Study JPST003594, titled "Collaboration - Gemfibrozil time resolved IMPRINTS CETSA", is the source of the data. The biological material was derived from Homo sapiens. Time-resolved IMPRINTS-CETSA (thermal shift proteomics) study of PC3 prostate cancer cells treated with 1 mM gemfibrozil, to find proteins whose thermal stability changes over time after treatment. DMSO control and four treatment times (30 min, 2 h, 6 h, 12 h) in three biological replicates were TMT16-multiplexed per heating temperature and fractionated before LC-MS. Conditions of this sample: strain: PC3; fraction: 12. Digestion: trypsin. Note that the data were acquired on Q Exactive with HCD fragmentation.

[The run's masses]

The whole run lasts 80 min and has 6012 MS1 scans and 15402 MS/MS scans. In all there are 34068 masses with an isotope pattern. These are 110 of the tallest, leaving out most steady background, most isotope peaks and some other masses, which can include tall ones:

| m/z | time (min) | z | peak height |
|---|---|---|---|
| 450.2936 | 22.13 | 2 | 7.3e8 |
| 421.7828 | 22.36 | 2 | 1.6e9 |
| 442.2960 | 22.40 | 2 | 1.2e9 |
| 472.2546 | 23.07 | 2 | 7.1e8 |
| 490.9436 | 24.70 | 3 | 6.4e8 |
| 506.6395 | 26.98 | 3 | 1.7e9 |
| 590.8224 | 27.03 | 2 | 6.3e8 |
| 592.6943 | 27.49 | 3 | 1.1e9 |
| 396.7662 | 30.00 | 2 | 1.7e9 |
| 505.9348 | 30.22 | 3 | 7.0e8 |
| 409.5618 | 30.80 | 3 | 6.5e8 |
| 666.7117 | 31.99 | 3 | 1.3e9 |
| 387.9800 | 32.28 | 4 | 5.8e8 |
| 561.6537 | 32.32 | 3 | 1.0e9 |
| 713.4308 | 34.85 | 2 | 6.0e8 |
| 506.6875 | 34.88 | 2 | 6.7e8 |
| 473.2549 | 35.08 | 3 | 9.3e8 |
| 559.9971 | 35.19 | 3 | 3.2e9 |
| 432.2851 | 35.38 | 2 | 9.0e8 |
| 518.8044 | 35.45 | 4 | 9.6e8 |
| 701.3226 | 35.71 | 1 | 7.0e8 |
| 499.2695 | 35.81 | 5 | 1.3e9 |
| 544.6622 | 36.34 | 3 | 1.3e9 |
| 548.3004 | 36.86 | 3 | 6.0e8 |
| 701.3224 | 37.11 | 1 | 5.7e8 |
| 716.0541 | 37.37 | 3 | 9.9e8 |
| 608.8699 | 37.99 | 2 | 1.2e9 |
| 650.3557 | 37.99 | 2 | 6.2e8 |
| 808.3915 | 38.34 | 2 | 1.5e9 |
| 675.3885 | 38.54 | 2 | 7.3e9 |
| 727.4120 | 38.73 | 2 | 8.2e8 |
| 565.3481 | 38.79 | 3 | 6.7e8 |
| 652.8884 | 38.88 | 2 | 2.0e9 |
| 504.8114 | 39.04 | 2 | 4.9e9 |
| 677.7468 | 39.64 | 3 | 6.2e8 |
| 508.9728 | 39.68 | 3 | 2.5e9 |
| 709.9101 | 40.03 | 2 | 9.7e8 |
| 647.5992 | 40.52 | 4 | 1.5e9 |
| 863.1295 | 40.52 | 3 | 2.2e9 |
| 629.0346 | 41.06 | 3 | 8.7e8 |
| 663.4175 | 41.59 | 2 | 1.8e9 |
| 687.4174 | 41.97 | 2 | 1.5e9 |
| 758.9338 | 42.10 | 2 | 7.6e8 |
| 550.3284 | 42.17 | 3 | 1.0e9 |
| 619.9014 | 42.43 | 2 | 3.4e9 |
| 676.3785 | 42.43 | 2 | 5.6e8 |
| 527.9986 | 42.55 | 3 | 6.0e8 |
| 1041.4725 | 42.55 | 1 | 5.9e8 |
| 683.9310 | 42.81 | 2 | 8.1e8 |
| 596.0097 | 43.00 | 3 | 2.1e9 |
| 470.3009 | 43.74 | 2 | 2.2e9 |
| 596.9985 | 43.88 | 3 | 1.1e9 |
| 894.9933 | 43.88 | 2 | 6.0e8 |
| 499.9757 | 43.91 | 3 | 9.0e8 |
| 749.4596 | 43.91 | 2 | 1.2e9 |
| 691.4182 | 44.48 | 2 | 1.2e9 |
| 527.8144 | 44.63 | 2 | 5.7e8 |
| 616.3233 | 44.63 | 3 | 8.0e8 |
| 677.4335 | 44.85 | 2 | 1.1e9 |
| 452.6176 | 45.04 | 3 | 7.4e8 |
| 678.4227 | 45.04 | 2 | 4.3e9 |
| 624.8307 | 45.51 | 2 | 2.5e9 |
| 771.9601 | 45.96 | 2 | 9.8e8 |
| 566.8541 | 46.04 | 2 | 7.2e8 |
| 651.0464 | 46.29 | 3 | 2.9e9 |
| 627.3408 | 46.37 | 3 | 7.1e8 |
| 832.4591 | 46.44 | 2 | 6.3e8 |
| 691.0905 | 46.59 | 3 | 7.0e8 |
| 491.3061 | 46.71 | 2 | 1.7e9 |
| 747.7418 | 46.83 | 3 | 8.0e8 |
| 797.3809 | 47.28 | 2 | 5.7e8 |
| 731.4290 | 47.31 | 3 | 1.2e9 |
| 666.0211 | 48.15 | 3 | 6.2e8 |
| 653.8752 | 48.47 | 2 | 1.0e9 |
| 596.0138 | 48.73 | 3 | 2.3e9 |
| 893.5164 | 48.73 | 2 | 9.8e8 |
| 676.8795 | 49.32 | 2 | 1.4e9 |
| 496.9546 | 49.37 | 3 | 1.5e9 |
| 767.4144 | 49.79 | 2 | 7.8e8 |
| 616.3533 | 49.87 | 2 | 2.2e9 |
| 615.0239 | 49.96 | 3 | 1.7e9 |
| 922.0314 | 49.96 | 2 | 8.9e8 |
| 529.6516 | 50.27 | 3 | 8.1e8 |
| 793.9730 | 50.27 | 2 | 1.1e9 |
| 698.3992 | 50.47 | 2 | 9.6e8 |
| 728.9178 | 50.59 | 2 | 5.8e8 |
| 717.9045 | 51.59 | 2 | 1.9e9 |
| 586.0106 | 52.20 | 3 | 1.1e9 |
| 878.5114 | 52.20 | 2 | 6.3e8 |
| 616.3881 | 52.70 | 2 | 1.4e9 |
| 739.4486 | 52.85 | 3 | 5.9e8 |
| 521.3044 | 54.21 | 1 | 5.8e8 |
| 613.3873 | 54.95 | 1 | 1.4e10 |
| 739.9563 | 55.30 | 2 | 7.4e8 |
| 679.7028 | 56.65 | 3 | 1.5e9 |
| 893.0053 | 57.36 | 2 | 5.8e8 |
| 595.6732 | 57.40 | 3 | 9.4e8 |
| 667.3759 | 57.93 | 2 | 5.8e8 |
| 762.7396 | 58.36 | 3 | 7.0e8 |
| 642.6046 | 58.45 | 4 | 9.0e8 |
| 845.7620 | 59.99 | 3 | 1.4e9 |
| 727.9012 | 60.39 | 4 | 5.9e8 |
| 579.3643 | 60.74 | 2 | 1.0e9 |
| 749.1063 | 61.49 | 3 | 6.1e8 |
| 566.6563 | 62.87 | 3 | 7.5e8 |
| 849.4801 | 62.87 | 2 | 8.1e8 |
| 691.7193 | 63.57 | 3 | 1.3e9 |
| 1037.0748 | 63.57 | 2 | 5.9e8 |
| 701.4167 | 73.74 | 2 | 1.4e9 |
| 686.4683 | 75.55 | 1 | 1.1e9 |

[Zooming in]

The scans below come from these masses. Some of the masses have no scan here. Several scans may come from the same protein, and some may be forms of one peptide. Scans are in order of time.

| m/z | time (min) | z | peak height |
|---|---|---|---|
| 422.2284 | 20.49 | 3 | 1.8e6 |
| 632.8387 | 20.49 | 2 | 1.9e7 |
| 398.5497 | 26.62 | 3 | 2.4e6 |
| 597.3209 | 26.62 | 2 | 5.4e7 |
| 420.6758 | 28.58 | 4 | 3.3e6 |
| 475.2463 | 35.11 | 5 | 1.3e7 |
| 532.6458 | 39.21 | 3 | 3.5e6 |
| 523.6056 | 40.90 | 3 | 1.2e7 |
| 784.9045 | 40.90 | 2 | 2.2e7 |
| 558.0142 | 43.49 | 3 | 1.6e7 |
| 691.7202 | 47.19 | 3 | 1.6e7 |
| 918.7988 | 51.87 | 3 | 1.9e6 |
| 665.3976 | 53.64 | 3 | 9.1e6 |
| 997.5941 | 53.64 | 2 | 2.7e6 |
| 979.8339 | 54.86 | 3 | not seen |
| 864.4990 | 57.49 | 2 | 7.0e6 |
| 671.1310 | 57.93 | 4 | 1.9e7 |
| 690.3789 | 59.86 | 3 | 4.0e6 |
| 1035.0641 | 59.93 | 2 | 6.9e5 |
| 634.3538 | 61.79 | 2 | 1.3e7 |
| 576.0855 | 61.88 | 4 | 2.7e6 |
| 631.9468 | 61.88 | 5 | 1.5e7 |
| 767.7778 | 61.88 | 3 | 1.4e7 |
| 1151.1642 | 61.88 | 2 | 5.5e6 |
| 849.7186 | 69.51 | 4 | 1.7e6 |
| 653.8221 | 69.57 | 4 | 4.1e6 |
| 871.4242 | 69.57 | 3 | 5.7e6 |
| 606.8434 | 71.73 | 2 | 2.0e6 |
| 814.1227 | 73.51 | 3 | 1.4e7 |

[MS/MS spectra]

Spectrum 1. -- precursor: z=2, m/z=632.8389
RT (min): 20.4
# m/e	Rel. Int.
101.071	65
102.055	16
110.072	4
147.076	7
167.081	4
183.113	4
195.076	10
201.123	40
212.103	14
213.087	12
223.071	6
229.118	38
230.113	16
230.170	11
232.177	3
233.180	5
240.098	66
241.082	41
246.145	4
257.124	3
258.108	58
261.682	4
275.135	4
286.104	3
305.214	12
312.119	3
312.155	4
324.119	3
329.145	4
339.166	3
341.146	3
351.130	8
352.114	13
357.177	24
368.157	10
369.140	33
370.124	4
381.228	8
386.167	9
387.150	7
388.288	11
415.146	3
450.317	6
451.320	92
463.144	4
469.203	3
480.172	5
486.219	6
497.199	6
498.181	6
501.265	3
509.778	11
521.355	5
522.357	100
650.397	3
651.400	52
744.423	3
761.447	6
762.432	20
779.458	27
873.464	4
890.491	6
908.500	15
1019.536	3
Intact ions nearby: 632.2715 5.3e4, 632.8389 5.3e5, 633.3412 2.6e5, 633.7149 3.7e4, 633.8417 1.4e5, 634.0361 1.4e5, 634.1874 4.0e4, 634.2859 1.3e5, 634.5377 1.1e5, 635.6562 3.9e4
Peptide call: VEQEQEAK[+304.2071] (confidence 0.99)
From: Ran-binding protein 3 (RANBP3, Q9H6Z4)
Peak annotations: imm Q (101.071), imm E (102.055), a2 (201.123), b2 (229.118), internal EQ-CO (230.113), internal EQ-H2O (240.098), internal EQ (258.108), intact tag (305.214), internal QEA (329.145), b3-H2O (339.166), b3 (357.177), internal QEQ-H2O (368.157), internal EQE-H2O (369.140), y4-H2O 2+ (381.228), internal QEQ (386.167), internal EQE (387.150), y1 (451.320), b4 (486.219), y6-H2O 2+ (509.778), y2 (522.357), y3 (651.400), y4-H2O (761.447), y4-NH3 (762.432), y4 (779.458), y5-H2O (890.491), y5 (908.500), y6-NH3 (1019.536)

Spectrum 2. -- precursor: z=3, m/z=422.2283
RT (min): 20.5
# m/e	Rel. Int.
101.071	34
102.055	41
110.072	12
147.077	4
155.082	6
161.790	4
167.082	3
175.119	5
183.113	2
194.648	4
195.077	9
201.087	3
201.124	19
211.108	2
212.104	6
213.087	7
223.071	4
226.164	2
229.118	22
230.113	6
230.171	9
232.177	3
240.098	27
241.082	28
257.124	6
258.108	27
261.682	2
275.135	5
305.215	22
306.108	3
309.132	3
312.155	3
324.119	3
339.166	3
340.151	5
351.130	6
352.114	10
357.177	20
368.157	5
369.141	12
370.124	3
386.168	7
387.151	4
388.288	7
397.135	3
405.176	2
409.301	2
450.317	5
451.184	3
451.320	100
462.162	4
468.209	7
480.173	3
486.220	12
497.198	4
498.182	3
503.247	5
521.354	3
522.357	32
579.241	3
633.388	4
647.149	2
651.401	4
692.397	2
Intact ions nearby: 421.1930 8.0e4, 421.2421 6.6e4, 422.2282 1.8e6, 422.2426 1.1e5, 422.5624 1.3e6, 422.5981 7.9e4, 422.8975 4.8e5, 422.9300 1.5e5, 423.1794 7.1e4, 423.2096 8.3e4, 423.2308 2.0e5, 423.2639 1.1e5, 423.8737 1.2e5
The same neutral mass as scan 1, at another charge and at about the same time. Shared peaks include scan 1's b2, b3, b4, y1, y2 and y3.
Peptide call: VEQEQEAK[+304.2071] (confidence 0.99)
From: Ran-binding protein 3 (RANBP3, Q9H6Z4)
Peak annotations: imm Q (101.071), imm E (102.055), a2 (201.124), b2-H2O (211.108), y1 2+ (226.164), b2 (229.118), y2 2+ (261.682), intact tag (305.215), b3-H2O (339.166), b3-NH3 (340.151), b3 (357.177), internal QEQ-H2O (368.157), internal EQE-H2O (369.141), internal QEQ (386.168), internal EQE (387.151), y1 (451.320), b4-H2O (468.209), b4 (486.220), y2 (522.357), y3-H2O (633.388), y3 (651.401)

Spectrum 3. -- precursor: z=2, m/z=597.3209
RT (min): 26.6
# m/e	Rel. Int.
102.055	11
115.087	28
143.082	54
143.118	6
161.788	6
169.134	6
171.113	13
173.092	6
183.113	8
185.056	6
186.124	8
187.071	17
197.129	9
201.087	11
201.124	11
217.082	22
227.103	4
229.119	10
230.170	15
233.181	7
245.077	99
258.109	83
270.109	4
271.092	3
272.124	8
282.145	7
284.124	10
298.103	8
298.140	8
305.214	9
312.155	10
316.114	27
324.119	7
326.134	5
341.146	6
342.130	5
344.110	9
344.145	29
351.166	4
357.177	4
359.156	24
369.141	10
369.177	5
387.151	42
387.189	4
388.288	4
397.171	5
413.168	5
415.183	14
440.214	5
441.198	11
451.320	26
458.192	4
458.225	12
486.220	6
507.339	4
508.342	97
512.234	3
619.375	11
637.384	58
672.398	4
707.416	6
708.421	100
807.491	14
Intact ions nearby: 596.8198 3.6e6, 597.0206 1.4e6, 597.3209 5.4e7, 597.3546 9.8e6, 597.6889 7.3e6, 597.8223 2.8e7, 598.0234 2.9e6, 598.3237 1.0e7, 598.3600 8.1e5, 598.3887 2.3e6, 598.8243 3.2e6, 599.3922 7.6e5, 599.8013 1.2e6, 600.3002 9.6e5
Peptide call: AADEVAEGK[+304.2071] (confidence 0.99)
From: Fumarate hydratase, mitochondrial (FH, P07954)
Peak annotations: imm E (102.055), a2 (115.087), b2 (143.082), internal VA-CO (143.118), internal VA (171.113), internal AE-CO (173.092), internal AD (187.071), internal AE (201.087), internal EV-CO (201.124), internal DE-CO (217.082), internal EV (229.119), internal DE (245.077), b3 (258.109), internal ADE-H2O (298.103), intact tag (305.214), internal ADE (316.114), internal DEV-H2O (326.134), internal DEV (344.145), internal VAEG (357.177), a4 (359.156), b4-H2O (369.141), b4 (387.151), internal ADEV (415.183), y1 (451.320), a5 (458.225), b5 (486.220), y2 (508.342), y3-H2O (619.375), y3 (637.384), y4 (708.421), y5 (807.491)

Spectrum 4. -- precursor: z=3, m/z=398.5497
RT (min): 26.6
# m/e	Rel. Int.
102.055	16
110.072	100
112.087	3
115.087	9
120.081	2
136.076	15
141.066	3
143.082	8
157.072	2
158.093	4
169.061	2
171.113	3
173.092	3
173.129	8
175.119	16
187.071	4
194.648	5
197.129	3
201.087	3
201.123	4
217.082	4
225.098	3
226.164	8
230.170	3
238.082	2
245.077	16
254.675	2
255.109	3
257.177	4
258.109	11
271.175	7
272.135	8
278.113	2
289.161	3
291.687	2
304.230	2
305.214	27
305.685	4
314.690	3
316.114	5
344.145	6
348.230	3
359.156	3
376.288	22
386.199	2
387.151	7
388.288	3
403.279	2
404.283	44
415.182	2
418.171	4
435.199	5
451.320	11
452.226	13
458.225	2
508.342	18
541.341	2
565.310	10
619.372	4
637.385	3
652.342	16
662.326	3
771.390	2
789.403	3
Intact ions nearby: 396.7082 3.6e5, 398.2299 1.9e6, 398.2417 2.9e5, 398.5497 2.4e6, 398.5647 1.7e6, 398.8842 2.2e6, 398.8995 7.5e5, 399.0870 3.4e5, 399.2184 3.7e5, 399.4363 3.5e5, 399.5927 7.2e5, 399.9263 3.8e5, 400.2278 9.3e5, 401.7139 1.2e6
Same neutral mass as scan 3, in a different charge state and at about the same time. Recurring here: scan 3's b2, b3, b4, y1, y2 and y3.
Peptide call: AADEVAEGK[+304.2071] (confidence 0.99)
From: Fumarate hydratase, mitochondrial (FH, P07954)
Peak annotations: imm E (102.055), a2 (115.087), b2 (143.082), y1 2+ (226.164), y2 2+ (254.675), b3 (258.109), intact tag (305.214), a4 (359.156), b4 (387.151), y1 (451.320), y2 (508.342), y3-H2O (619.372), y3 (637.385)

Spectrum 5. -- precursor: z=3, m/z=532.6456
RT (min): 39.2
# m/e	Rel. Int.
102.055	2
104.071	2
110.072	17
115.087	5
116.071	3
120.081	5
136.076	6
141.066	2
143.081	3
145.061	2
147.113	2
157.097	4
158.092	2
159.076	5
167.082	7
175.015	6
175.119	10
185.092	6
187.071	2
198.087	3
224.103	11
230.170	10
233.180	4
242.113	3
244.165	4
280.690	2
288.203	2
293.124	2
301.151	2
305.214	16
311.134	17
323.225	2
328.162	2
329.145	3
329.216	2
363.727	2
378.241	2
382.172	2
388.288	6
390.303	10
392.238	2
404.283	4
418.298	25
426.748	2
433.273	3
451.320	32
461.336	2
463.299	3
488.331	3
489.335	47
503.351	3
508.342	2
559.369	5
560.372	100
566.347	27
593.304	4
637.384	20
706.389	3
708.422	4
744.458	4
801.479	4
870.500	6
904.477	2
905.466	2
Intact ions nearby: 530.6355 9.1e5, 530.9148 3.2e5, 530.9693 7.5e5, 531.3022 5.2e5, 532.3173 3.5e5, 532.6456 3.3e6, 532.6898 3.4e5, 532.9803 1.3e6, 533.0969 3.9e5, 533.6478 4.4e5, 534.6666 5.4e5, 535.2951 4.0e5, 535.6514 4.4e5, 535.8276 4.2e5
Peptide call: [+304.2071]-IAAPSGSAADK[+304.2071] (confidence 0.99)
From: Bifunctional purine biosynthesis protein ATIC (ATIC, P31939)
Peak annotations: internal AA-CO (115.087), internal SA-H2O (141.066), internal AA (143.081), internal SG (145.061), internal PS-CO (157.097), internal SA (159.076), internal PS-H2O (167.082), internal PS (185.092), internal AD (187.071), internal PSG-H2O (224.103), internal PSG (242.113), intact tag (305.214), internal PSGS (329.145), a1 (390.303), b1 (418.298), y1 (451.320), a2 (461.336), b2 (489.335), b3 (560.372), y2 (566.347), y3 (637.384), y4 (708.422), b5 (744.458), b6 (801.479), b7-H2O (870.500)

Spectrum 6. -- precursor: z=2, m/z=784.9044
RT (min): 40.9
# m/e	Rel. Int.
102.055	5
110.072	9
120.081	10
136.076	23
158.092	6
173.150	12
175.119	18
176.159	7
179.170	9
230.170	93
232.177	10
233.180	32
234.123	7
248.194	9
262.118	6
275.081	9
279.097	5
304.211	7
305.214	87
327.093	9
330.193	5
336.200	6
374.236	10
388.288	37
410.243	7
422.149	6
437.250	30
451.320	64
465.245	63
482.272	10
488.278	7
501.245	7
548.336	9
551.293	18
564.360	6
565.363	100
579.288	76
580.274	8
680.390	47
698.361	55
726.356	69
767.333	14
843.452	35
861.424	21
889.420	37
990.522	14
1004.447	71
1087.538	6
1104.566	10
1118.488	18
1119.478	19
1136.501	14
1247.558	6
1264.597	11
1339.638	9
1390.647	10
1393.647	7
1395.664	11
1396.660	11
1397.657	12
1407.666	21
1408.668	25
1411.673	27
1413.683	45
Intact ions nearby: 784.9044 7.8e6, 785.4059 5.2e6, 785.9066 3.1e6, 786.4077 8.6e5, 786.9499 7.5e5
Peptide call: [+304.2071]-C[+57.0215]NFYDNK[+304.2071] (confidence 0.99)
From: Lysosomal protective protein (CTSA, P10619)
Peak annotations: imm F (120.081), imm Y (136.076), internal NF-CO (234.123), internal NF (262.118), internal YD (279.097), intact tag (305.214), a1 (437.250), y1 (451.320), b1 (465.245), y2-NH3 (548.336), a2 (551.293), y2 (565.363), b2 (579.288), y3 (680.390), a3 (698.361), b3 (726.356), y4 (843.452), a4 (861.424), b4 (889.420), y5 (990.522), b5 (1004.447), y6-NH3 (1087.538), y6 (1104.566), b6 (1118.488)

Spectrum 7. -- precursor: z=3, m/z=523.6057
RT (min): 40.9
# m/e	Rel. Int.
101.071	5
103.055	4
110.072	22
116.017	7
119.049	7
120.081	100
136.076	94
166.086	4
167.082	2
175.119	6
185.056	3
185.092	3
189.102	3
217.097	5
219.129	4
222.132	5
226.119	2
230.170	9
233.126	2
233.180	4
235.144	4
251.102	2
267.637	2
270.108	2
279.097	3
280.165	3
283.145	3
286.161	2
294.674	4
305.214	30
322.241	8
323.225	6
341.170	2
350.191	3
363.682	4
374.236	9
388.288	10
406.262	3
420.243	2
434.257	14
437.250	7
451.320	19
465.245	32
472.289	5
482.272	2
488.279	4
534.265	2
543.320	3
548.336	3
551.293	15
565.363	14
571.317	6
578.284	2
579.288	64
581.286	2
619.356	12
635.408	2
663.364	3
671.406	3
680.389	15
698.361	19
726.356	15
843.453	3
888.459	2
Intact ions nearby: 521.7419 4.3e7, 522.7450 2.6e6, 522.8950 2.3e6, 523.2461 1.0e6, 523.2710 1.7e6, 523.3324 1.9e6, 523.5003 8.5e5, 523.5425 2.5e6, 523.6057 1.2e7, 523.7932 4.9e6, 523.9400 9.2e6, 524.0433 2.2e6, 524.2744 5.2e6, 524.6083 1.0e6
The same neutral mass as scan 6, at another charge and at about the same time. Shared peaks include that scan's b1, b2, b3, y1, y2, y3 and y4.
Peptide call: [+304.2071]-C[+57.0215]NFYDNK[+304.2071] (confidence 0.99)
From: Lysosomal protective protein (CTSA, P10619)
Peak annotations: imm F (120.081), imm Y (136.076), internal YD-CO (251.102), internal YD (279.097), intact tag (305.214), a1 (437.250), y1 (451.320), b1 (465.245), y2-NH3 (548.336), a2 (551.293), y2 (565.363), b2 (579.288), y3-NH3 (663.364), y3 (680.389), a3 (698.361), b3 (726.356), y4 (843.453)

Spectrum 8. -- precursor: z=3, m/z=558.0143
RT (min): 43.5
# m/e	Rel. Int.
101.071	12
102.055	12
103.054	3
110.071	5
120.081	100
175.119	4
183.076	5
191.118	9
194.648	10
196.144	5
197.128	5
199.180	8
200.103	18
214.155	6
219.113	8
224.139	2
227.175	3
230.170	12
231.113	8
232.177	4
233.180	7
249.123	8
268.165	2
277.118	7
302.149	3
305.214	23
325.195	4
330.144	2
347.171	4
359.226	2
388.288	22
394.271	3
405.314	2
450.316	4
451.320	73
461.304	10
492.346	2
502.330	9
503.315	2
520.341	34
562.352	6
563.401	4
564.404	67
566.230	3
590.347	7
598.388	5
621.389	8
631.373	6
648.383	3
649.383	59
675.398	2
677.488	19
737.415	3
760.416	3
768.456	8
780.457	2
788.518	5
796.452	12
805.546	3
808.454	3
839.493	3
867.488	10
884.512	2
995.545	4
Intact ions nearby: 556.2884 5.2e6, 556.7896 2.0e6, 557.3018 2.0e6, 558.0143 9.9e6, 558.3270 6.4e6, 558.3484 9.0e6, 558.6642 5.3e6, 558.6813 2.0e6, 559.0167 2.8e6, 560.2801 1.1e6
Peptide call: SK[+304.2071]EFAQIIK[+304.2071] (confidence 0.99)
From: Fumarate hydratase, mitochondrial (FH, P07954)
Peak annotations: imm Q (101.071), imm E (102.055), imm F (120.081), internal FA-CO (191.118), internal II-CO (199.180), internal AQ (200.103), internal FA (219.113), internal II (227.175), internal EF-CO (249.123), internal EF (277.118), intact tag (305.214), b3 2+ (325.195), internal FAQ (347.171), y1 (451.320), a2 (492.346), b2-H2O (502.330), b2-NH3 (503.315), b2 (520.341), internal K[+304.2071]E (562.352), y2 (564.404), a3 (621.389), b3-H2O (631.373), b3 (649.383), y3 (677.488), a4 (768.456), internal K[+304.2071]EFA (780.457), y4-NH3 (788.518), b4 (796.452), y4 (805.546), a5 (839.493), b5 (867.488), b6 (995.545)

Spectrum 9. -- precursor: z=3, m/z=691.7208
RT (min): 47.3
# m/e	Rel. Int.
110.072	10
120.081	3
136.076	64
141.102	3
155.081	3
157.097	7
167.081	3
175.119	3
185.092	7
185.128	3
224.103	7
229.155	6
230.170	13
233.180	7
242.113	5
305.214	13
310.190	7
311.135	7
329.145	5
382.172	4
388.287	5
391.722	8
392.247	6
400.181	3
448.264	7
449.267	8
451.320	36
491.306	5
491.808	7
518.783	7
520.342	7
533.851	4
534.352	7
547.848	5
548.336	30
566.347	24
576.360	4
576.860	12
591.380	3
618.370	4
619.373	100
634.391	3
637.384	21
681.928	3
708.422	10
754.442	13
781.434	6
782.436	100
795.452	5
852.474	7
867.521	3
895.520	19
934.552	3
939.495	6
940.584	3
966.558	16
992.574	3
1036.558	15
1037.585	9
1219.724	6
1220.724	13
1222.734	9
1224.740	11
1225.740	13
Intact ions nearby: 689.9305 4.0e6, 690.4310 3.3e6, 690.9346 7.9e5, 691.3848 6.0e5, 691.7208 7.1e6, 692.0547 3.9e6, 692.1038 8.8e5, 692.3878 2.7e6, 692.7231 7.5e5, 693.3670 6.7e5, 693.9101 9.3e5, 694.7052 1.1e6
Against scan 5, the neutral mass is about 477.23 Da heavier. Shared peaks include scan 5's y1, y2, y3 and y4. Moved by the same mass: that scan's b1 to 895.520 (b6 here), b2 to 966.558 (b7 here), b3 to 1037.585 (b8 here).
Peptide call: [+304.2071]-SGVAYIAAPSGSAADK[+304.2071] (confidence 0.99)
From: Bifunctional purine biosynthesis protein ATIC (ATIC, P31939)
Peak annotations: imm Y (136.076), internal GV (157.097), internal PS-H2O (167.081), internal PS (185.092), internal IA (185.128), internal PSG-H2O (224.103), internal PSG (242.113), intact tag (305.214), y3-H2O 2+ (310.190), internal PSGS (329.145), b1 (392.247), internal PSGSA (400.181), b2 (449.267), y1 (451.320), y8 2+ (518.783), a3 (520.342), b3 (548.336), y2 (566.347), a4 (591.380), b4 (619.373), y3 (637.384), y4 (708.422), a5 (754.442), b5 (782.436), y5 (795.452), y6 (852.474), a6 (867.521), b6 (895.520), b7 (966.558), y8 (1036.558), b8 (1037.585)

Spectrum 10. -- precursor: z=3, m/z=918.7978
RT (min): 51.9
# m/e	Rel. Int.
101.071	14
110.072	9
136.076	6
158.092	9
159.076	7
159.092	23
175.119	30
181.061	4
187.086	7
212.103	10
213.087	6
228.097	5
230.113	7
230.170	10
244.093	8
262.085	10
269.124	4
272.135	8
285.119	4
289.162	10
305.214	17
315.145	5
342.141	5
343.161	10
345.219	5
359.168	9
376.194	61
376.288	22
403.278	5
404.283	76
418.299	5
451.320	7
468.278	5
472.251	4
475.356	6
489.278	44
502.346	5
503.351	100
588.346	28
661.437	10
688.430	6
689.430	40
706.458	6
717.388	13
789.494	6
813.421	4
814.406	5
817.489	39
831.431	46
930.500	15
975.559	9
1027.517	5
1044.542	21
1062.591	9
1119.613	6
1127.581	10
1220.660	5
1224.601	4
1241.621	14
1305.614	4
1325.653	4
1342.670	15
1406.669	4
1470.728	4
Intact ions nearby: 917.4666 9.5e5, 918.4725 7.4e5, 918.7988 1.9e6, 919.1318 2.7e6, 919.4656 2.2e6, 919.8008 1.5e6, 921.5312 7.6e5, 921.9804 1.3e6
Peptide call: [+304.2071]-VVWQTGSGTQTNM[+15.9949]NVNEVISNR (confidence 0.99)
From: Fumarate hydratase, mitochondrial (FH, P07954)
Peak annotations: imm Q (101.071), y1-NH3 (158.092), internal TG (159.076), imm W (159.092), y1 (175.119), internal QT-H2O (212.103), internal QT (230.113), internal NE (244.093), internal NM[+15.9949] (262.085), y2-NH3 (272.135), y2 (289.162), intact tag (305.214), internal WQ (315.145), internal VNE (343.161), y3-NH3 (359.168), y3 (376.194), a1 (376.288), b1 (404.283), y4-NH3 (472.251), a2 (475.356), y4 (489.278), b2 (503.351), y5 (588.346), a3 (661.437), b3 (689.430), y6 (717.388), a4 (789.494), y7-H2O (813.421), y7-NH3 (814.406), b4 (817.489), y7 (831.431), y8 (930.500), b6 (975.559), y9-NH3 (1027.517), y9 (1044.542), b7 (1062.591), b8 (1119.613), y10-CH4SO (1127.581), b9 (1220.660), y11-CH4SO (1241.621), y11 (1305.614), y12-CH4SO (1342.670), y12 (1406.669), y13-CH4SO (1470.728)

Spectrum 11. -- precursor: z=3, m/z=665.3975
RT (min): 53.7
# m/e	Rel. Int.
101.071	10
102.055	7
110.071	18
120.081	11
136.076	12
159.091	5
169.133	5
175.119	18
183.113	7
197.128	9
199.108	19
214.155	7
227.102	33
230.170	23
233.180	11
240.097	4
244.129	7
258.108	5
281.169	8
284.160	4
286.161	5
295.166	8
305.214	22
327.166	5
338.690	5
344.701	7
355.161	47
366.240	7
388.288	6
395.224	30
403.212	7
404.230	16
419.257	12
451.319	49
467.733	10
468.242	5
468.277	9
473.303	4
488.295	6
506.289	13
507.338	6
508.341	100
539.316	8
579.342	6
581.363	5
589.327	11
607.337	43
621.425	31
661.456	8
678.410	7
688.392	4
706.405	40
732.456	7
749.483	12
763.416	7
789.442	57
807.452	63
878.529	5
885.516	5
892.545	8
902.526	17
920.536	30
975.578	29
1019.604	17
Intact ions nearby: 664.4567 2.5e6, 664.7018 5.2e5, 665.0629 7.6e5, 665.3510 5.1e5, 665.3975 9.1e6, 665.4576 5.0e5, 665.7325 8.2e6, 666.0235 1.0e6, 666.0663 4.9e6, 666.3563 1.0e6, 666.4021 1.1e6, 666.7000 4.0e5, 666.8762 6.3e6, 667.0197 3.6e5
Peptide call: [+304.2071]-NSTVTLVPEQIGK[+304.2071] (confidence 0.99)
From: TOM1-like protein 1 (TOM1L1, O75674)
Peak annotations: imm Q (101.071), imm E (102.055), internal VP-CO (169.133), internal VP (197.128), internal PE-CO (199.108), internal PE (227.102), internal EQ-H2O (240.097), internal EQ (258.108), intact tag (305.214), internal PEQ (355.161), b1 (419.257), y1 (451.319), internal PEQI (468.242), y6 2+ (488.295), b2 (506.289), y2 (508.341), a3 (579.342), b3-H2O (589.327), b3 (607.337), y3 (621.425), a4 (678.410), b4-H2O (688.392), b4 (706.405), y4-NH3 (732.456), y4 (749.483), b5-H2O (789.442), b5 (807.452), y5 (878.529), a6 (892.545), b6-H2O (902.526), b6 (920.536), y6 (975.578), b7 (1019.604)

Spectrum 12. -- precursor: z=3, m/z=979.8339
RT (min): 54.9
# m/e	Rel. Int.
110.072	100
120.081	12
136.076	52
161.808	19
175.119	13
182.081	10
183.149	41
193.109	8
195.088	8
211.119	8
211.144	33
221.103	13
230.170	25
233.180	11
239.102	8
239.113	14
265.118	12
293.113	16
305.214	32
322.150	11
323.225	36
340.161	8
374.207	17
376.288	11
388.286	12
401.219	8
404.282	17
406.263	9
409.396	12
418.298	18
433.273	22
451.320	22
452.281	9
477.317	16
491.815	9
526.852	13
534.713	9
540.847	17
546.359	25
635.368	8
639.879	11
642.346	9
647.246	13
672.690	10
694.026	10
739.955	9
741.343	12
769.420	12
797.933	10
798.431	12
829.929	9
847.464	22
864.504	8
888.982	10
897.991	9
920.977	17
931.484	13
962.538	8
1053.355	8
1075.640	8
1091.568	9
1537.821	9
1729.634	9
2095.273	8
Peptide call: unidentified

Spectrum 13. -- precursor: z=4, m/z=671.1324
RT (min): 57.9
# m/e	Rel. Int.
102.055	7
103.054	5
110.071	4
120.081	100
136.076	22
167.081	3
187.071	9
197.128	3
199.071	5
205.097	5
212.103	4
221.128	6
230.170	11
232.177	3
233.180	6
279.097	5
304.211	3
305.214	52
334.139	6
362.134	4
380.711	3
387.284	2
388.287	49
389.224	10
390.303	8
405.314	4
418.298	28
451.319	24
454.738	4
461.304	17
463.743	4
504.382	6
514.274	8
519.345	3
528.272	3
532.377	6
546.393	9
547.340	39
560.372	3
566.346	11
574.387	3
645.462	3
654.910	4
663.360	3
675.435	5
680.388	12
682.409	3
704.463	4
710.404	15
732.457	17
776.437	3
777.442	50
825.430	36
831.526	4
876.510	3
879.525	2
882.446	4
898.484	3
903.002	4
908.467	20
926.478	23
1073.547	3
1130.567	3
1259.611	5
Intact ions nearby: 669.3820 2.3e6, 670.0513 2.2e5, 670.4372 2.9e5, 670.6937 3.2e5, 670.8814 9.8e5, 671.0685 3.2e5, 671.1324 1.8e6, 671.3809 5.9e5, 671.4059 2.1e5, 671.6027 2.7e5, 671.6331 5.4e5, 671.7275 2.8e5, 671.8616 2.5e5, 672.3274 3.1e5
Peptide call: [+304.2071]-IEYDTFGELK[+304.2071]VPNDK[+304.2071] as its M+1 isotope (confidence 0.99)
From: Fumarate hydratase, mitochondrial (FH, P07954)
Peak annotations: imm E (102.055), imm F (120.081), imm Y (136.076), internal GE (187.071), internal VP (197.128), internal FG (205.097), internal PN (212.103), internal YD (279.097), intact tag (305.214), internal FGE (334.139), y4-NH3 2+ (380.711), y4 2+ (389.224), a1 (390.303), b1 (418.298), y1 (451.319), internal K[+304.2071]V-CO (504.382), a2 (519.345), internal K[+304.2071]V (532.377), internal LK[+304.2071] (546.393), b2 (547.340), y2 (566.346), internal LK[+304.2071]V (645.462), y6 2+ (654.910), y3-NH3 (663.360), internal ELK[+304.2071] (675.435), y3 (680.388), a3 (682.409), b3 (710.404), internal GELK[+304.2071] (732.457), y4 (777.442), b4 (825.430), y5 (876.510), a5 (898.484), b10 2+ (903.002), b5-H2O (908.467), b5 (926.478), b6 (1073.547), b7 (1130.567), b8 (1259.611)

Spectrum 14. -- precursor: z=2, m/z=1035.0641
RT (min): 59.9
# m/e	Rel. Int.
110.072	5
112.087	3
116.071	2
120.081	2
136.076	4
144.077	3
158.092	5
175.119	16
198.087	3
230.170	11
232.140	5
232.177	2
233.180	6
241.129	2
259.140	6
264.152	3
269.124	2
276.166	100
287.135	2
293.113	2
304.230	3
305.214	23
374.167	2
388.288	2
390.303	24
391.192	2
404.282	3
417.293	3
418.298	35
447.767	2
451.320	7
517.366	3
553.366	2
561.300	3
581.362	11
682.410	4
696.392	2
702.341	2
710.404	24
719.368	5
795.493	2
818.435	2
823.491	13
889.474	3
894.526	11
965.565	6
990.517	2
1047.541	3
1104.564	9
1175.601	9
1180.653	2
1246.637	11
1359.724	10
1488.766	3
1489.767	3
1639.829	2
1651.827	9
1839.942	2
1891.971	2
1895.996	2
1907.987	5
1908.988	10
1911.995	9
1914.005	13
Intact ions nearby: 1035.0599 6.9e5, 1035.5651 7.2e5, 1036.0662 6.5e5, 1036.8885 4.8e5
Peptide call: [+304.2071]-IYELAAGGTAVGTGLN[+0.9840]TR (confidence 0.99)
From: Fumarate hydratase, mitochondrial (FH, P07954)
Peak annotations: imm R-NH3 (112.087), imm Y (136.076), y1-NH3 (158.092), y1 (175.119), y2-NH3 (259.140), y2 (276.166), internal AGGT (287.135), internal YE (293.113), intact tag (305.214), y3-NH3 (374.167), a1 (390.303), y3 (391.192), b1 (418.298), a2 (553.366), y5 (561.300), b2 (581.362), a3 (682.410), y7-NH3 (702.341), b3 (710.404), y7 (719.368), a4 (795.493), y8 (818.435), b4 (823.491), y9 (889.474), b5 (894.526), b6 (965.565), y10 (990.517), y11 (1047.541), y12 (1104.564), y13 (1175.601), b9 (1180.653), y14 (1246.637), y15 (1359.724), y16 (1488.766), y16 13C (1489.767), y17 (1651.827)

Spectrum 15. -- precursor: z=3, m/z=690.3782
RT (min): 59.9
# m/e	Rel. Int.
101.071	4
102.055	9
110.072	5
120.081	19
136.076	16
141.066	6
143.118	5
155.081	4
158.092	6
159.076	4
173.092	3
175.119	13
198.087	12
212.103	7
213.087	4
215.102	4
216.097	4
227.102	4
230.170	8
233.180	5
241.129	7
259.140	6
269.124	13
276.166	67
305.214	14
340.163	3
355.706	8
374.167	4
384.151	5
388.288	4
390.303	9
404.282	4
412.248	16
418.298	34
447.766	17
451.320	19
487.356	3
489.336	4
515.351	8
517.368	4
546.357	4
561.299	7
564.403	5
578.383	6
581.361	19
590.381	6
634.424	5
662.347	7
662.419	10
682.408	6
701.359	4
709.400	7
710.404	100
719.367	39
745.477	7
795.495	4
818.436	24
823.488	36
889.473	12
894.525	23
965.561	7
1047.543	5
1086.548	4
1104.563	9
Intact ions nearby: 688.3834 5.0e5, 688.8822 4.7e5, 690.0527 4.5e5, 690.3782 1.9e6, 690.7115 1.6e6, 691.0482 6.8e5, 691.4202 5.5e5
The same neutral mass as scan 14, in a different charge state and at about the same time. The peaks in common include that scan's y1, y2, y5, y7, y8, y9, y11 and y12.
Peptide call: [+304.2071]-IYELAAGGTAVGTGLN[+0.9840]TR (confidence 0.99)
From: Fumarate hydratase, mitochondrial (FH, P07954)
Peak annotations: imm E (102.055), imm Y (136.076), internal GT-H2O (141.066), internal TA-H2O (155.081), y1-NH3 (158.092), internal GT (159.076), internal TA (173.092), y1 (175.119), internal GGT-H2O (198.087), internal GGT (216.097), y2-NH3 (259.140), y2 (276.166), intact tag (305.214), y3-NH3 (374.167), a1 (390.303), b1 (418.298), y5 (561.299), b2 (581.361), y6 (662.347), a3 (682.408), y7-H2O (701.359), b3 (710.404), y7 (719.367), a4 (795.495), y8 (818.436), b4 (823.488), y9 (889.473), b5 (894.525), b6 (965.561), y11 (1047.543), y12-H2O (1086.548), y12 (1104.563)

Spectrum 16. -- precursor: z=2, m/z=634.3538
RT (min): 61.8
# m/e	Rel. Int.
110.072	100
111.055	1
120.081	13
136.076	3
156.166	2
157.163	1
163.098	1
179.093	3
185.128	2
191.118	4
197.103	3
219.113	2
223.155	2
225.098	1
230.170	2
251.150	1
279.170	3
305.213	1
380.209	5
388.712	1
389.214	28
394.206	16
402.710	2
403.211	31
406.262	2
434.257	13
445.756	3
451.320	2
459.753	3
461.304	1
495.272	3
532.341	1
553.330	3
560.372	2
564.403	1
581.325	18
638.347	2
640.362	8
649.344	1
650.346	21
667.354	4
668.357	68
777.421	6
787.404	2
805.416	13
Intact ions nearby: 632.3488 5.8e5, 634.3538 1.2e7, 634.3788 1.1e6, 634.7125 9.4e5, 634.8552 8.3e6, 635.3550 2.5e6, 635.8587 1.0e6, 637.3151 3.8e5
Peptide call: [+304.2071]-EFSHIAFL (confidence 0.95)
From: Lysosomal protective protein (CTSA, P10619)
Peak annotations: imm H (110.072), imm F (120.081), internal IA (185.128), internal AF-CO (191.118), internal SH-CO (197.103), internal AF (219.113), internal HI-CO (223.155), internal SH (225.098), internal HI (251.150), y2 (279.170), intact tag (305.213), b4-H2O 2+ (394.206), b4 2+ (403.211), a1 (406.262), b1 (434.257), b5 2+ (459.753), b6 2+ (495.272), a2 (553.330), b2 (581.325), a3 (640.362), b3-H2O (650.346), b3 (668.357), a4 (777.421), b4-H2O (787.404), b4 (805.416)

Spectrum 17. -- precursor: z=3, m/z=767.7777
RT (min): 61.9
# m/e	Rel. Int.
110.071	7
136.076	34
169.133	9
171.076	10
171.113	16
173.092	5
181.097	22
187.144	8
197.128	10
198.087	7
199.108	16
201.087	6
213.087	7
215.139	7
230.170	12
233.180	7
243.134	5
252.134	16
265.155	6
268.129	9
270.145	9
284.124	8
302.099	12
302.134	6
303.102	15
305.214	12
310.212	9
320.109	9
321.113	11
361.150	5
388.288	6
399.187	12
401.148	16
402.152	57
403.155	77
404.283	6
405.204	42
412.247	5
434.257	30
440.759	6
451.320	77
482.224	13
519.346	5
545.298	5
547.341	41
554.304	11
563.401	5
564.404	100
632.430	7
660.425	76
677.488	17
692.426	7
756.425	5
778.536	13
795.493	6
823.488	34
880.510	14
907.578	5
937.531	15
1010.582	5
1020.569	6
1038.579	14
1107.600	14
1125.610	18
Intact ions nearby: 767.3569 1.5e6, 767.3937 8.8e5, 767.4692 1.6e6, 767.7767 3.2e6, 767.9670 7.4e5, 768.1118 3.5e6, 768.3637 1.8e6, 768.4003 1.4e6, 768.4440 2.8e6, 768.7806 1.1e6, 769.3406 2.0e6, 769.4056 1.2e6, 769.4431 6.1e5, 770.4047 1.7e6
Peptide call: [+304.2071]-ELLYGGTSPTAETILK[+304.2071] (confidence 0.99)
From: Double-stranded RNA-binding protein Staufen homolog 1 (STAU1, O95793)
Peak annotations: imm Y (136.076), internal PT-CO (171.113), internal TA (173.092), internal PT-H2O (181.097), internal TI-CO (187.144), internal TI-H2O (197.128), internal PT (199.108), internal AE (201.087), internal TI (215.139), internal PTA-H2O (252.134), internal PTA (270.145), internal TAE-H2O (284.124), internal TAE (302.134), intact tag (305.214), internal PTAE (399.187), b1 (434.257), y1 (451.320), a2 (519.346), b2 (547.341), y2 (564.404), a3 (632.430), b3 (660.425), y3 (677.488), y4 (778.536), a4 (795.493), b4 (823.488), b5 (880.510), y5 (907.578), b6 (937.531), a7 (1010.582), b7-H2O (1020.569), b7 (1038.579), b8-H2O (1107.600), b8 (1125.610)

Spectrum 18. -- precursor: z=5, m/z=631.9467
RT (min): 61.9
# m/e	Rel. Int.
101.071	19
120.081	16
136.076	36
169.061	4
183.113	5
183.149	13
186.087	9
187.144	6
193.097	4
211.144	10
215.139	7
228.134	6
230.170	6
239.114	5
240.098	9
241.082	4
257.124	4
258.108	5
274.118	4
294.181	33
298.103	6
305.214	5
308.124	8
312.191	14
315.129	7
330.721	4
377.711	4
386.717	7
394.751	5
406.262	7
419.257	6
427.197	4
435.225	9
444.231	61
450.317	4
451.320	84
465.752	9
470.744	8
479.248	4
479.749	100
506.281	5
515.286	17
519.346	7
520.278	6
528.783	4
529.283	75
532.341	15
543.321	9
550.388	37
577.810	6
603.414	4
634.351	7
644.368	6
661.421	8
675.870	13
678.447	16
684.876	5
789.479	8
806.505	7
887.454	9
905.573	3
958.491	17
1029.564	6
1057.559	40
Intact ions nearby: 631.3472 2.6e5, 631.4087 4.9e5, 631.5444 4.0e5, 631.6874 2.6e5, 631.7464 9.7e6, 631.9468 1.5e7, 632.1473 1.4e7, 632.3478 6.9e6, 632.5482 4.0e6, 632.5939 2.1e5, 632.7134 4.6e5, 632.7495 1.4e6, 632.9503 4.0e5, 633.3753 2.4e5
Peptide call: [+304.2071]-THTQDAVPLTLGQEFSGYVQQVK[+304.2071] as its M+1 isotope (confidence 0.99)
From: Fumarate hydratase, mitochondrial (FH, P07954)
Peak annotations: imm Q (101.071), imm F (120.081), imm Y (136.076), internal PL-CO (183.149), internal GQ (186.087), internal LT-CO (187.144), internal PL (211.144), internal LT (215.139), internal VQ (228.134), internal HT (239.114), internal QE-H2O (240.098), internal QQ (257.124), internal QE (258.108), internal PLT-H2O (294.181), intact tag (305.214), internal SGY (308.124), internal PLT (312.191), internal QDA (315.129), b4-H2O 2+ (377.711), b4 2+ (386.717), b1 (406.262), b5-H2O 2+ (435.225), b5 2+ (444.231), y1 (451.320), b6-H2O 2+ (470.744), b6 2+ (479.749), b7-H2O 2+ (520.278), b7 2+ (529.283), b2 (543.321), y2 (550.388), b8 2+ (577.810), b9 2+ (634.351), b3 (644.368), y3-NH3 (661.421), b10-H2O 2+ (675.870), y3 (678.447), b10 2+ (684.876), y4-NH3 (789.479), y4 (806.505), b5 (887.454), y5 (905.573), b6 (958.491), a7 (1029.564), b7 (1057.559)

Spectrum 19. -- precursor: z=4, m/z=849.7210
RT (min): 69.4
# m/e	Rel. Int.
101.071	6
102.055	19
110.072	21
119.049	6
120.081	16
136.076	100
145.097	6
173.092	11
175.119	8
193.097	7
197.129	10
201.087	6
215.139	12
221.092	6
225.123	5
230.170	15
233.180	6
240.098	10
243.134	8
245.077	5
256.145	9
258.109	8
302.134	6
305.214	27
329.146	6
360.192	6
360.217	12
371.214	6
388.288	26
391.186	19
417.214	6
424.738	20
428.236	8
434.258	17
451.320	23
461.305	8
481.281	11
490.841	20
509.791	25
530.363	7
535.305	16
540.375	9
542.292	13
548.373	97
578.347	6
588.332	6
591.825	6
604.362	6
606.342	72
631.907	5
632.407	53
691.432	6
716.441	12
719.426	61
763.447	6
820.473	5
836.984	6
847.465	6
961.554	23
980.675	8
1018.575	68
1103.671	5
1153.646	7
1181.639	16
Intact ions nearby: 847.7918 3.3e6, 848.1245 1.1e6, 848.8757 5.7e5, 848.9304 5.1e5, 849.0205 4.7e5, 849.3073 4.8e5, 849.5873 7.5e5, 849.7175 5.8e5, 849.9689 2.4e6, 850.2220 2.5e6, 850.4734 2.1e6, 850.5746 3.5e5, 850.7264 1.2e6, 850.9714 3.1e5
Peptide call: [+304.2071]-ETAIELGYLTAEQFDEW[+15.9949]VK[+304.2071]PK[+304.2071] (confidence 0.70)
From: Fumarate hydratase, mitochondrial (FH, P07954), if the peptide is right
Peak annotations: imm Q (101.071), imm E (102.055), imm F (120.081), imm Y (136.076), internal TA-CO (145.097), internal TA (173.092), internal GY-CO (193.097), internal LT-H2O (197.129), internal AE (201.087), internal LT (215.139), internal GY (221.092), internal IE-H2O (225.123), internal EQ-H2O (240.098), internal IE (243.134), internal DE (245.077), internal EQ (258.109), internal TAE (302.134), intact tag (305.214), internal AEQ (329.146), b1 (434.258), y1 (451.320), y3 2+ (490.841), y2-H2O (530.363), b2 (535.305), y4 2+ (540.375), y2 (548.373), a3 (578.347), b3-H2O (588.332), b3 (606.342), a4 (691.432), b4 (719.426), y7 2+ (763.447), y8 2+ (836.984), b6 (961.554), y3 (980.675), b7 (1018.575), a8 (1153.646), b8 (1181.639)

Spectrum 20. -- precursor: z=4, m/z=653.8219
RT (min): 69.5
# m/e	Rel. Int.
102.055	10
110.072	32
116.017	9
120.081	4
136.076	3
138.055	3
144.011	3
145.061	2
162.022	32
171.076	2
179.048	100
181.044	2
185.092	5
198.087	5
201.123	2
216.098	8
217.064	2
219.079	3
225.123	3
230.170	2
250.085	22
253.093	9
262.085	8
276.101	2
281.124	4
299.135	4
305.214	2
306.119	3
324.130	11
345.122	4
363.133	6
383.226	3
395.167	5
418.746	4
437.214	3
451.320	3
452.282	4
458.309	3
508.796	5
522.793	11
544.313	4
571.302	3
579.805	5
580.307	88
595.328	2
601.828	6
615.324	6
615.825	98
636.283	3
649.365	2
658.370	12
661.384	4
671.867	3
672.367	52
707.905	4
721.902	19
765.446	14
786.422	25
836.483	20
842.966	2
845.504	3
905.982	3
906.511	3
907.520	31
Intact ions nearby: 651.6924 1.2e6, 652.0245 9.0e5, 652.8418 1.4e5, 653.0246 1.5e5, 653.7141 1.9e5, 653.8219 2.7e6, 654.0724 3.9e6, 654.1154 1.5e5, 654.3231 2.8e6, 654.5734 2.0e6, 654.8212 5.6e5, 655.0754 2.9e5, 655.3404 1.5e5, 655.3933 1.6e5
Peptide call: [+304.2071]-FEALAAHDALVELSGAM[+15.9949]NTTAC[+57.0215] (confidence 0.99)
From: Fumarate hydratase, mitochondrial (FH, P07954)
Peak annotations: imm E (102.055), imm H (110.072), imm F (120.081), internal SG (145.061), y1 (179.048), internal NT-H2O (198.087), internal LS (201.123), internal NT (216.098), internal AM[+15.9949] (219.079), y2 (250.085), internal HD (253.093), internal M[+15.9949]N (262.085), internal GAM[+15.9949] (276.101), intact tag (305.214), internal AHD (324.130), internal M[+15.9949]NT-H2O (345.122), internal M[+15.9949]NT (363.133), internal AAHD (395.167), internal HDAL (437.214), b1 (452.282), b7 2+ (522.793), b8-H2O 2+ (571.302), b8 2+ (580.307), b9 2+ (615.825), b10 2+ (672.367), b11 2+ (721.902), b4 (765.446), b12 2+ (786.422), b5 (836.483), b13 2+ (842.966), b15-H2O 2+ (905.982), b6 (907.520)

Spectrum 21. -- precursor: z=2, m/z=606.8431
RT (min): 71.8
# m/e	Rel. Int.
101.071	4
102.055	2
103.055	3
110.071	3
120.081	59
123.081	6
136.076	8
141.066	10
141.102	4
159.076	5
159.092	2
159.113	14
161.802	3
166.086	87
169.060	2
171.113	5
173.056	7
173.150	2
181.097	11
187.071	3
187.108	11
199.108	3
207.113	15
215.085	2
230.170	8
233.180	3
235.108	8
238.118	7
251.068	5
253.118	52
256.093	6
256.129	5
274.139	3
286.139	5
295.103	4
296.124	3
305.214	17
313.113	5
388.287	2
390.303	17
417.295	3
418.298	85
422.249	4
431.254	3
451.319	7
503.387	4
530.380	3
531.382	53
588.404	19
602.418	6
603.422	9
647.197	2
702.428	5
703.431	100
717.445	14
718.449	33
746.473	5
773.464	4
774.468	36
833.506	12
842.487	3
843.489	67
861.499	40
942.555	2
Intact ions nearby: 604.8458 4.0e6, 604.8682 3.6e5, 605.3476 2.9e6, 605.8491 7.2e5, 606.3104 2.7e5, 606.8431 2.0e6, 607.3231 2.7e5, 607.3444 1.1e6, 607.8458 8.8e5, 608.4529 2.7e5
Peptide call: [+304.2071]-LLGDASVSF (confidence 0.99)
From: Fumarate hydratase, mitochondrial (FH, P07954)
Peak annotations: imm F (120.081), internal AS-H2O (141.066), internal AS (159.076), internal SV-CO (159.113), y1 (166.086), internal LG (171.113), internal GD (173.056), internal DA (187.071), internal SV (187.108), y2-H2O (235.108), y2 (253.118), internal SVS-H2O (256.129), internal SVS (274.139), internal LGD (286.139), intact tag (305.214), a1 (390.303), b1 (418.298), a2 (503.387), b2 (531.382), b3 (588.404), b4 (703.431), a5 (746.473), b5 (774.468), a6 (833.506), b6-H2O (843.489), b6 (861.499), b7-H2O (942.555)

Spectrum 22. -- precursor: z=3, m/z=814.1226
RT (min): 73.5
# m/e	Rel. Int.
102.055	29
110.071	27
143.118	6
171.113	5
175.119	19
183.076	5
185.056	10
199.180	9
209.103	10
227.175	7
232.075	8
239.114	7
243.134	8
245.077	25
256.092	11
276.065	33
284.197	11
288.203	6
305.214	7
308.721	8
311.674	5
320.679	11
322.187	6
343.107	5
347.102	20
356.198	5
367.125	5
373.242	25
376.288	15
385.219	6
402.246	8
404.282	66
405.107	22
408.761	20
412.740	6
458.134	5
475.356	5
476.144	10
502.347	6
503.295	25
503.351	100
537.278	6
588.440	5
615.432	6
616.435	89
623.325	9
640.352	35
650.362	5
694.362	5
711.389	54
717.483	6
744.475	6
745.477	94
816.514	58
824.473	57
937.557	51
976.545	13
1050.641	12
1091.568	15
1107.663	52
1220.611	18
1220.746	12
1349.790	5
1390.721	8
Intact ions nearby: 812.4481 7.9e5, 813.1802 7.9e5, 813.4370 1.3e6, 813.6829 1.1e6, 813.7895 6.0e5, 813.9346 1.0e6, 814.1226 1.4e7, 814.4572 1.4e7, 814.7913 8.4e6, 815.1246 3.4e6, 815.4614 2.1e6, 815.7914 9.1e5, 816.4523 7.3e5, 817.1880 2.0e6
Peptide call: [+304.2071]-VVIEAC[+57.0215]DELGIILAHTNLR (confidence 0.99)
From: Bifunctional purine biosynthesis protein ATIC (ATIC, P31939)
Peak annotations: imm E (102.055), imm H (110.071), internal LG-CO (143.118), internal LG (171.113), y1 (175.119), internal II-CO (199.180), internal AH (209.103), internal II (227.175), internal AC[+57.0215] (232.075), internal HT (239.114), internal IE (243.134), internal DE (245.077), internal C[+57.0215]D (276.065), internal LGI (284.197), y2 (288.203), intact tag (305.214), y5-H2O 2+ (311.674), y5 2+ (320.679), internal LAH (322.187), internal AC[+57.0215]D (347.102), y6 2+ (356.198), a1 (376.288), y3-NH3 (385.219), y3 (402.246), b1 (404.282), internal C[+57.0215]DE (405.107), y7 2+ (412.740), a2 (475.356), internal EAC[+57.0215]D (476.144), y4 (503.295), b2 (503.351), a3 (588.440), b3 (616.435), y5-NH3 (623.325), y5 (640.352), y6-NH3 (694.362), y6 (711.389), a4 (717.483), b4 (745.477), b5 (816.514), y7 (824.473), y8 (937.557), b6 (976.545), y9 (1050.641), b7 (1091.568), y10 (1107.663), b8 (1220.611), y11 (1220.746), y12 (1349.790), b10 (1390.721)

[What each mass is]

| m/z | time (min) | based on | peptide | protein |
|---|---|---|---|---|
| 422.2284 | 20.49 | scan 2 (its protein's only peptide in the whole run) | VEQEQEAK[+304.2071] | RANBP3 (rests on one peptide) |
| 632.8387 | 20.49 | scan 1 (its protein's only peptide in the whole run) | VEQEQEAK[+304.2071] | RANBP3 (rests on one peptide) |
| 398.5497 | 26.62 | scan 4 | AADEVAEGK[+304.2071] | FH |
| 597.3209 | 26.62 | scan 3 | AADEVAEGK[+304.2071] | FH |
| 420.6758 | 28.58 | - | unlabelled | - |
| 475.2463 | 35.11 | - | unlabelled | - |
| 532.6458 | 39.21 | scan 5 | [+304.2071]-IAAPSGSAADK[+304.2071] | ATIC |
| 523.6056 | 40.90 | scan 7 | [+304.2071]-C[+57.0215]NFYDNK[+304.2071] | CTSA |
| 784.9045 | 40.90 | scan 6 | [+304.2071]-C[+57.0215]NFYDNK[+304.2071] | CTSA |
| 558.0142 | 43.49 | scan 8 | SK[+304.2071]EFAQIIK[+304.2071] | FH |
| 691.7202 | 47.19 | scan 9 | [+304.2071]-SGVAYIAAPSGSAADK[+304.2071] | ATIC |
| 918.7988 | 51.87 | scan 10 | [+304.2071]-VVWQTGSGTQTNM[+15.9949]NVNEVISNR | FH |
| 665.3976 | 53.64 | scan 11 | [+304.2071]-NSTVTLVPEQIGK[+304.2071] | TOM1L1 |
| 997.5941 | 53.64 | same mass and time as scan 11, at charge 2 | [+304.2071]-NSTVTLVPEQIGK[+304.2071] | TOM1L1 |
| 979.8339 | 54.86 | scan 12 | unlabelled | - |
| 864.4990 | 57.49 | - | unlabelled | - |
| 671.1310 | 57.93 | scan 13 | [+304.2071]-IEYDTFGELK[+304.2071]VPNDK[+304.2071] as its M+1 isotope | FH |
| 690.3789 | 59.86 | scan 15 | [+304.2071]-IYELAAGGTAVGTGLN[+0.9840]TR | FH |
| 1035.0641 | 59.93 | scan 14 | [+304.2071]-IYELAAGGTAVGTGLN[+0.9840]TR | FH |
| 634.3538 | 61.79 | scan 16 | [+304.2071]-EFSHIAFL | CTSA |
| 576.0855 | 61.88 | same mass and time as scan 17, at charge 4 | [+304.2071]-ELLYGGTSPTAETILK[+304.2071] | STAU1 |
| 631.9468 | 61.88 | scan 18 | [+304.2071]-THTQDAVPLTLGQEFSGYVQQVK[+304.2071] as its M+1 isotope | FH |
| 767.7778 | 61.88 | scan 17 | [+304.2071]-ELLYGGTSPTAETILK[+304.2071] | STAU1 |
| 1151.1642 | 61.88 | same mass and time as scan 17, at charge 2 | [+304.2071]-ELLYGGTSPTAETILK[+304.2071] | STAU1 |
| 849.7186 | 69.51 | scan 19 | [+304.2071]-ETAIELGYLTAEQFDEW[+15.9949]VK[+304.2071]PK[+304.2071] (uncertain) | FH, if the peptide is right |
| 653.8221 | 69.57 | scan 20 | [+304.2071]-FEALAAHDALVELSGAM[+15.9949]NTTAC[+57.0215] | FH |
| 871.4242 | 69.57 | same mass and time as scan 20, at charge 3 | [+304.2071]-FEALAAHDALVELSGAM[+15.9949]NTTAC[+57.0215] | FH |
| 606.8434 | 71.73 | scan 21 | [+304.2071]-LLGDASVSF | FH |
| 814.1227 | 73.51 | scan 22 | [+304.2071]-VVIEAC[+57.0215]DELGIILAHTNLR | ATIC |

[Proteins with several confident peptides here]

- Scans 3, 4, 8, 10, 13, 14, 15, 18, 20 and 21: 8 peptides of Fumarate hydratase, mitochondrial (FH, P07954). These scans cover residues 52-66, 123-131, 139-160, 222-230, 234-256, 269-286, 312-333 and 422-430 of its 510 residues. Scan 19 may belong here too.
- Scans 5, 9 and 22: 3 peptides of Bifunctional purine biosynthesis protein ATIC (ATIC, P31939). These scans cover residues 554-588 of its 592 residues.
- Scans 6, 7 and 16: 2 peptides of Lysosomal protective protein (CTSA, P10619). These scans cover residues 246-252 and 443-450 of its 480 residues.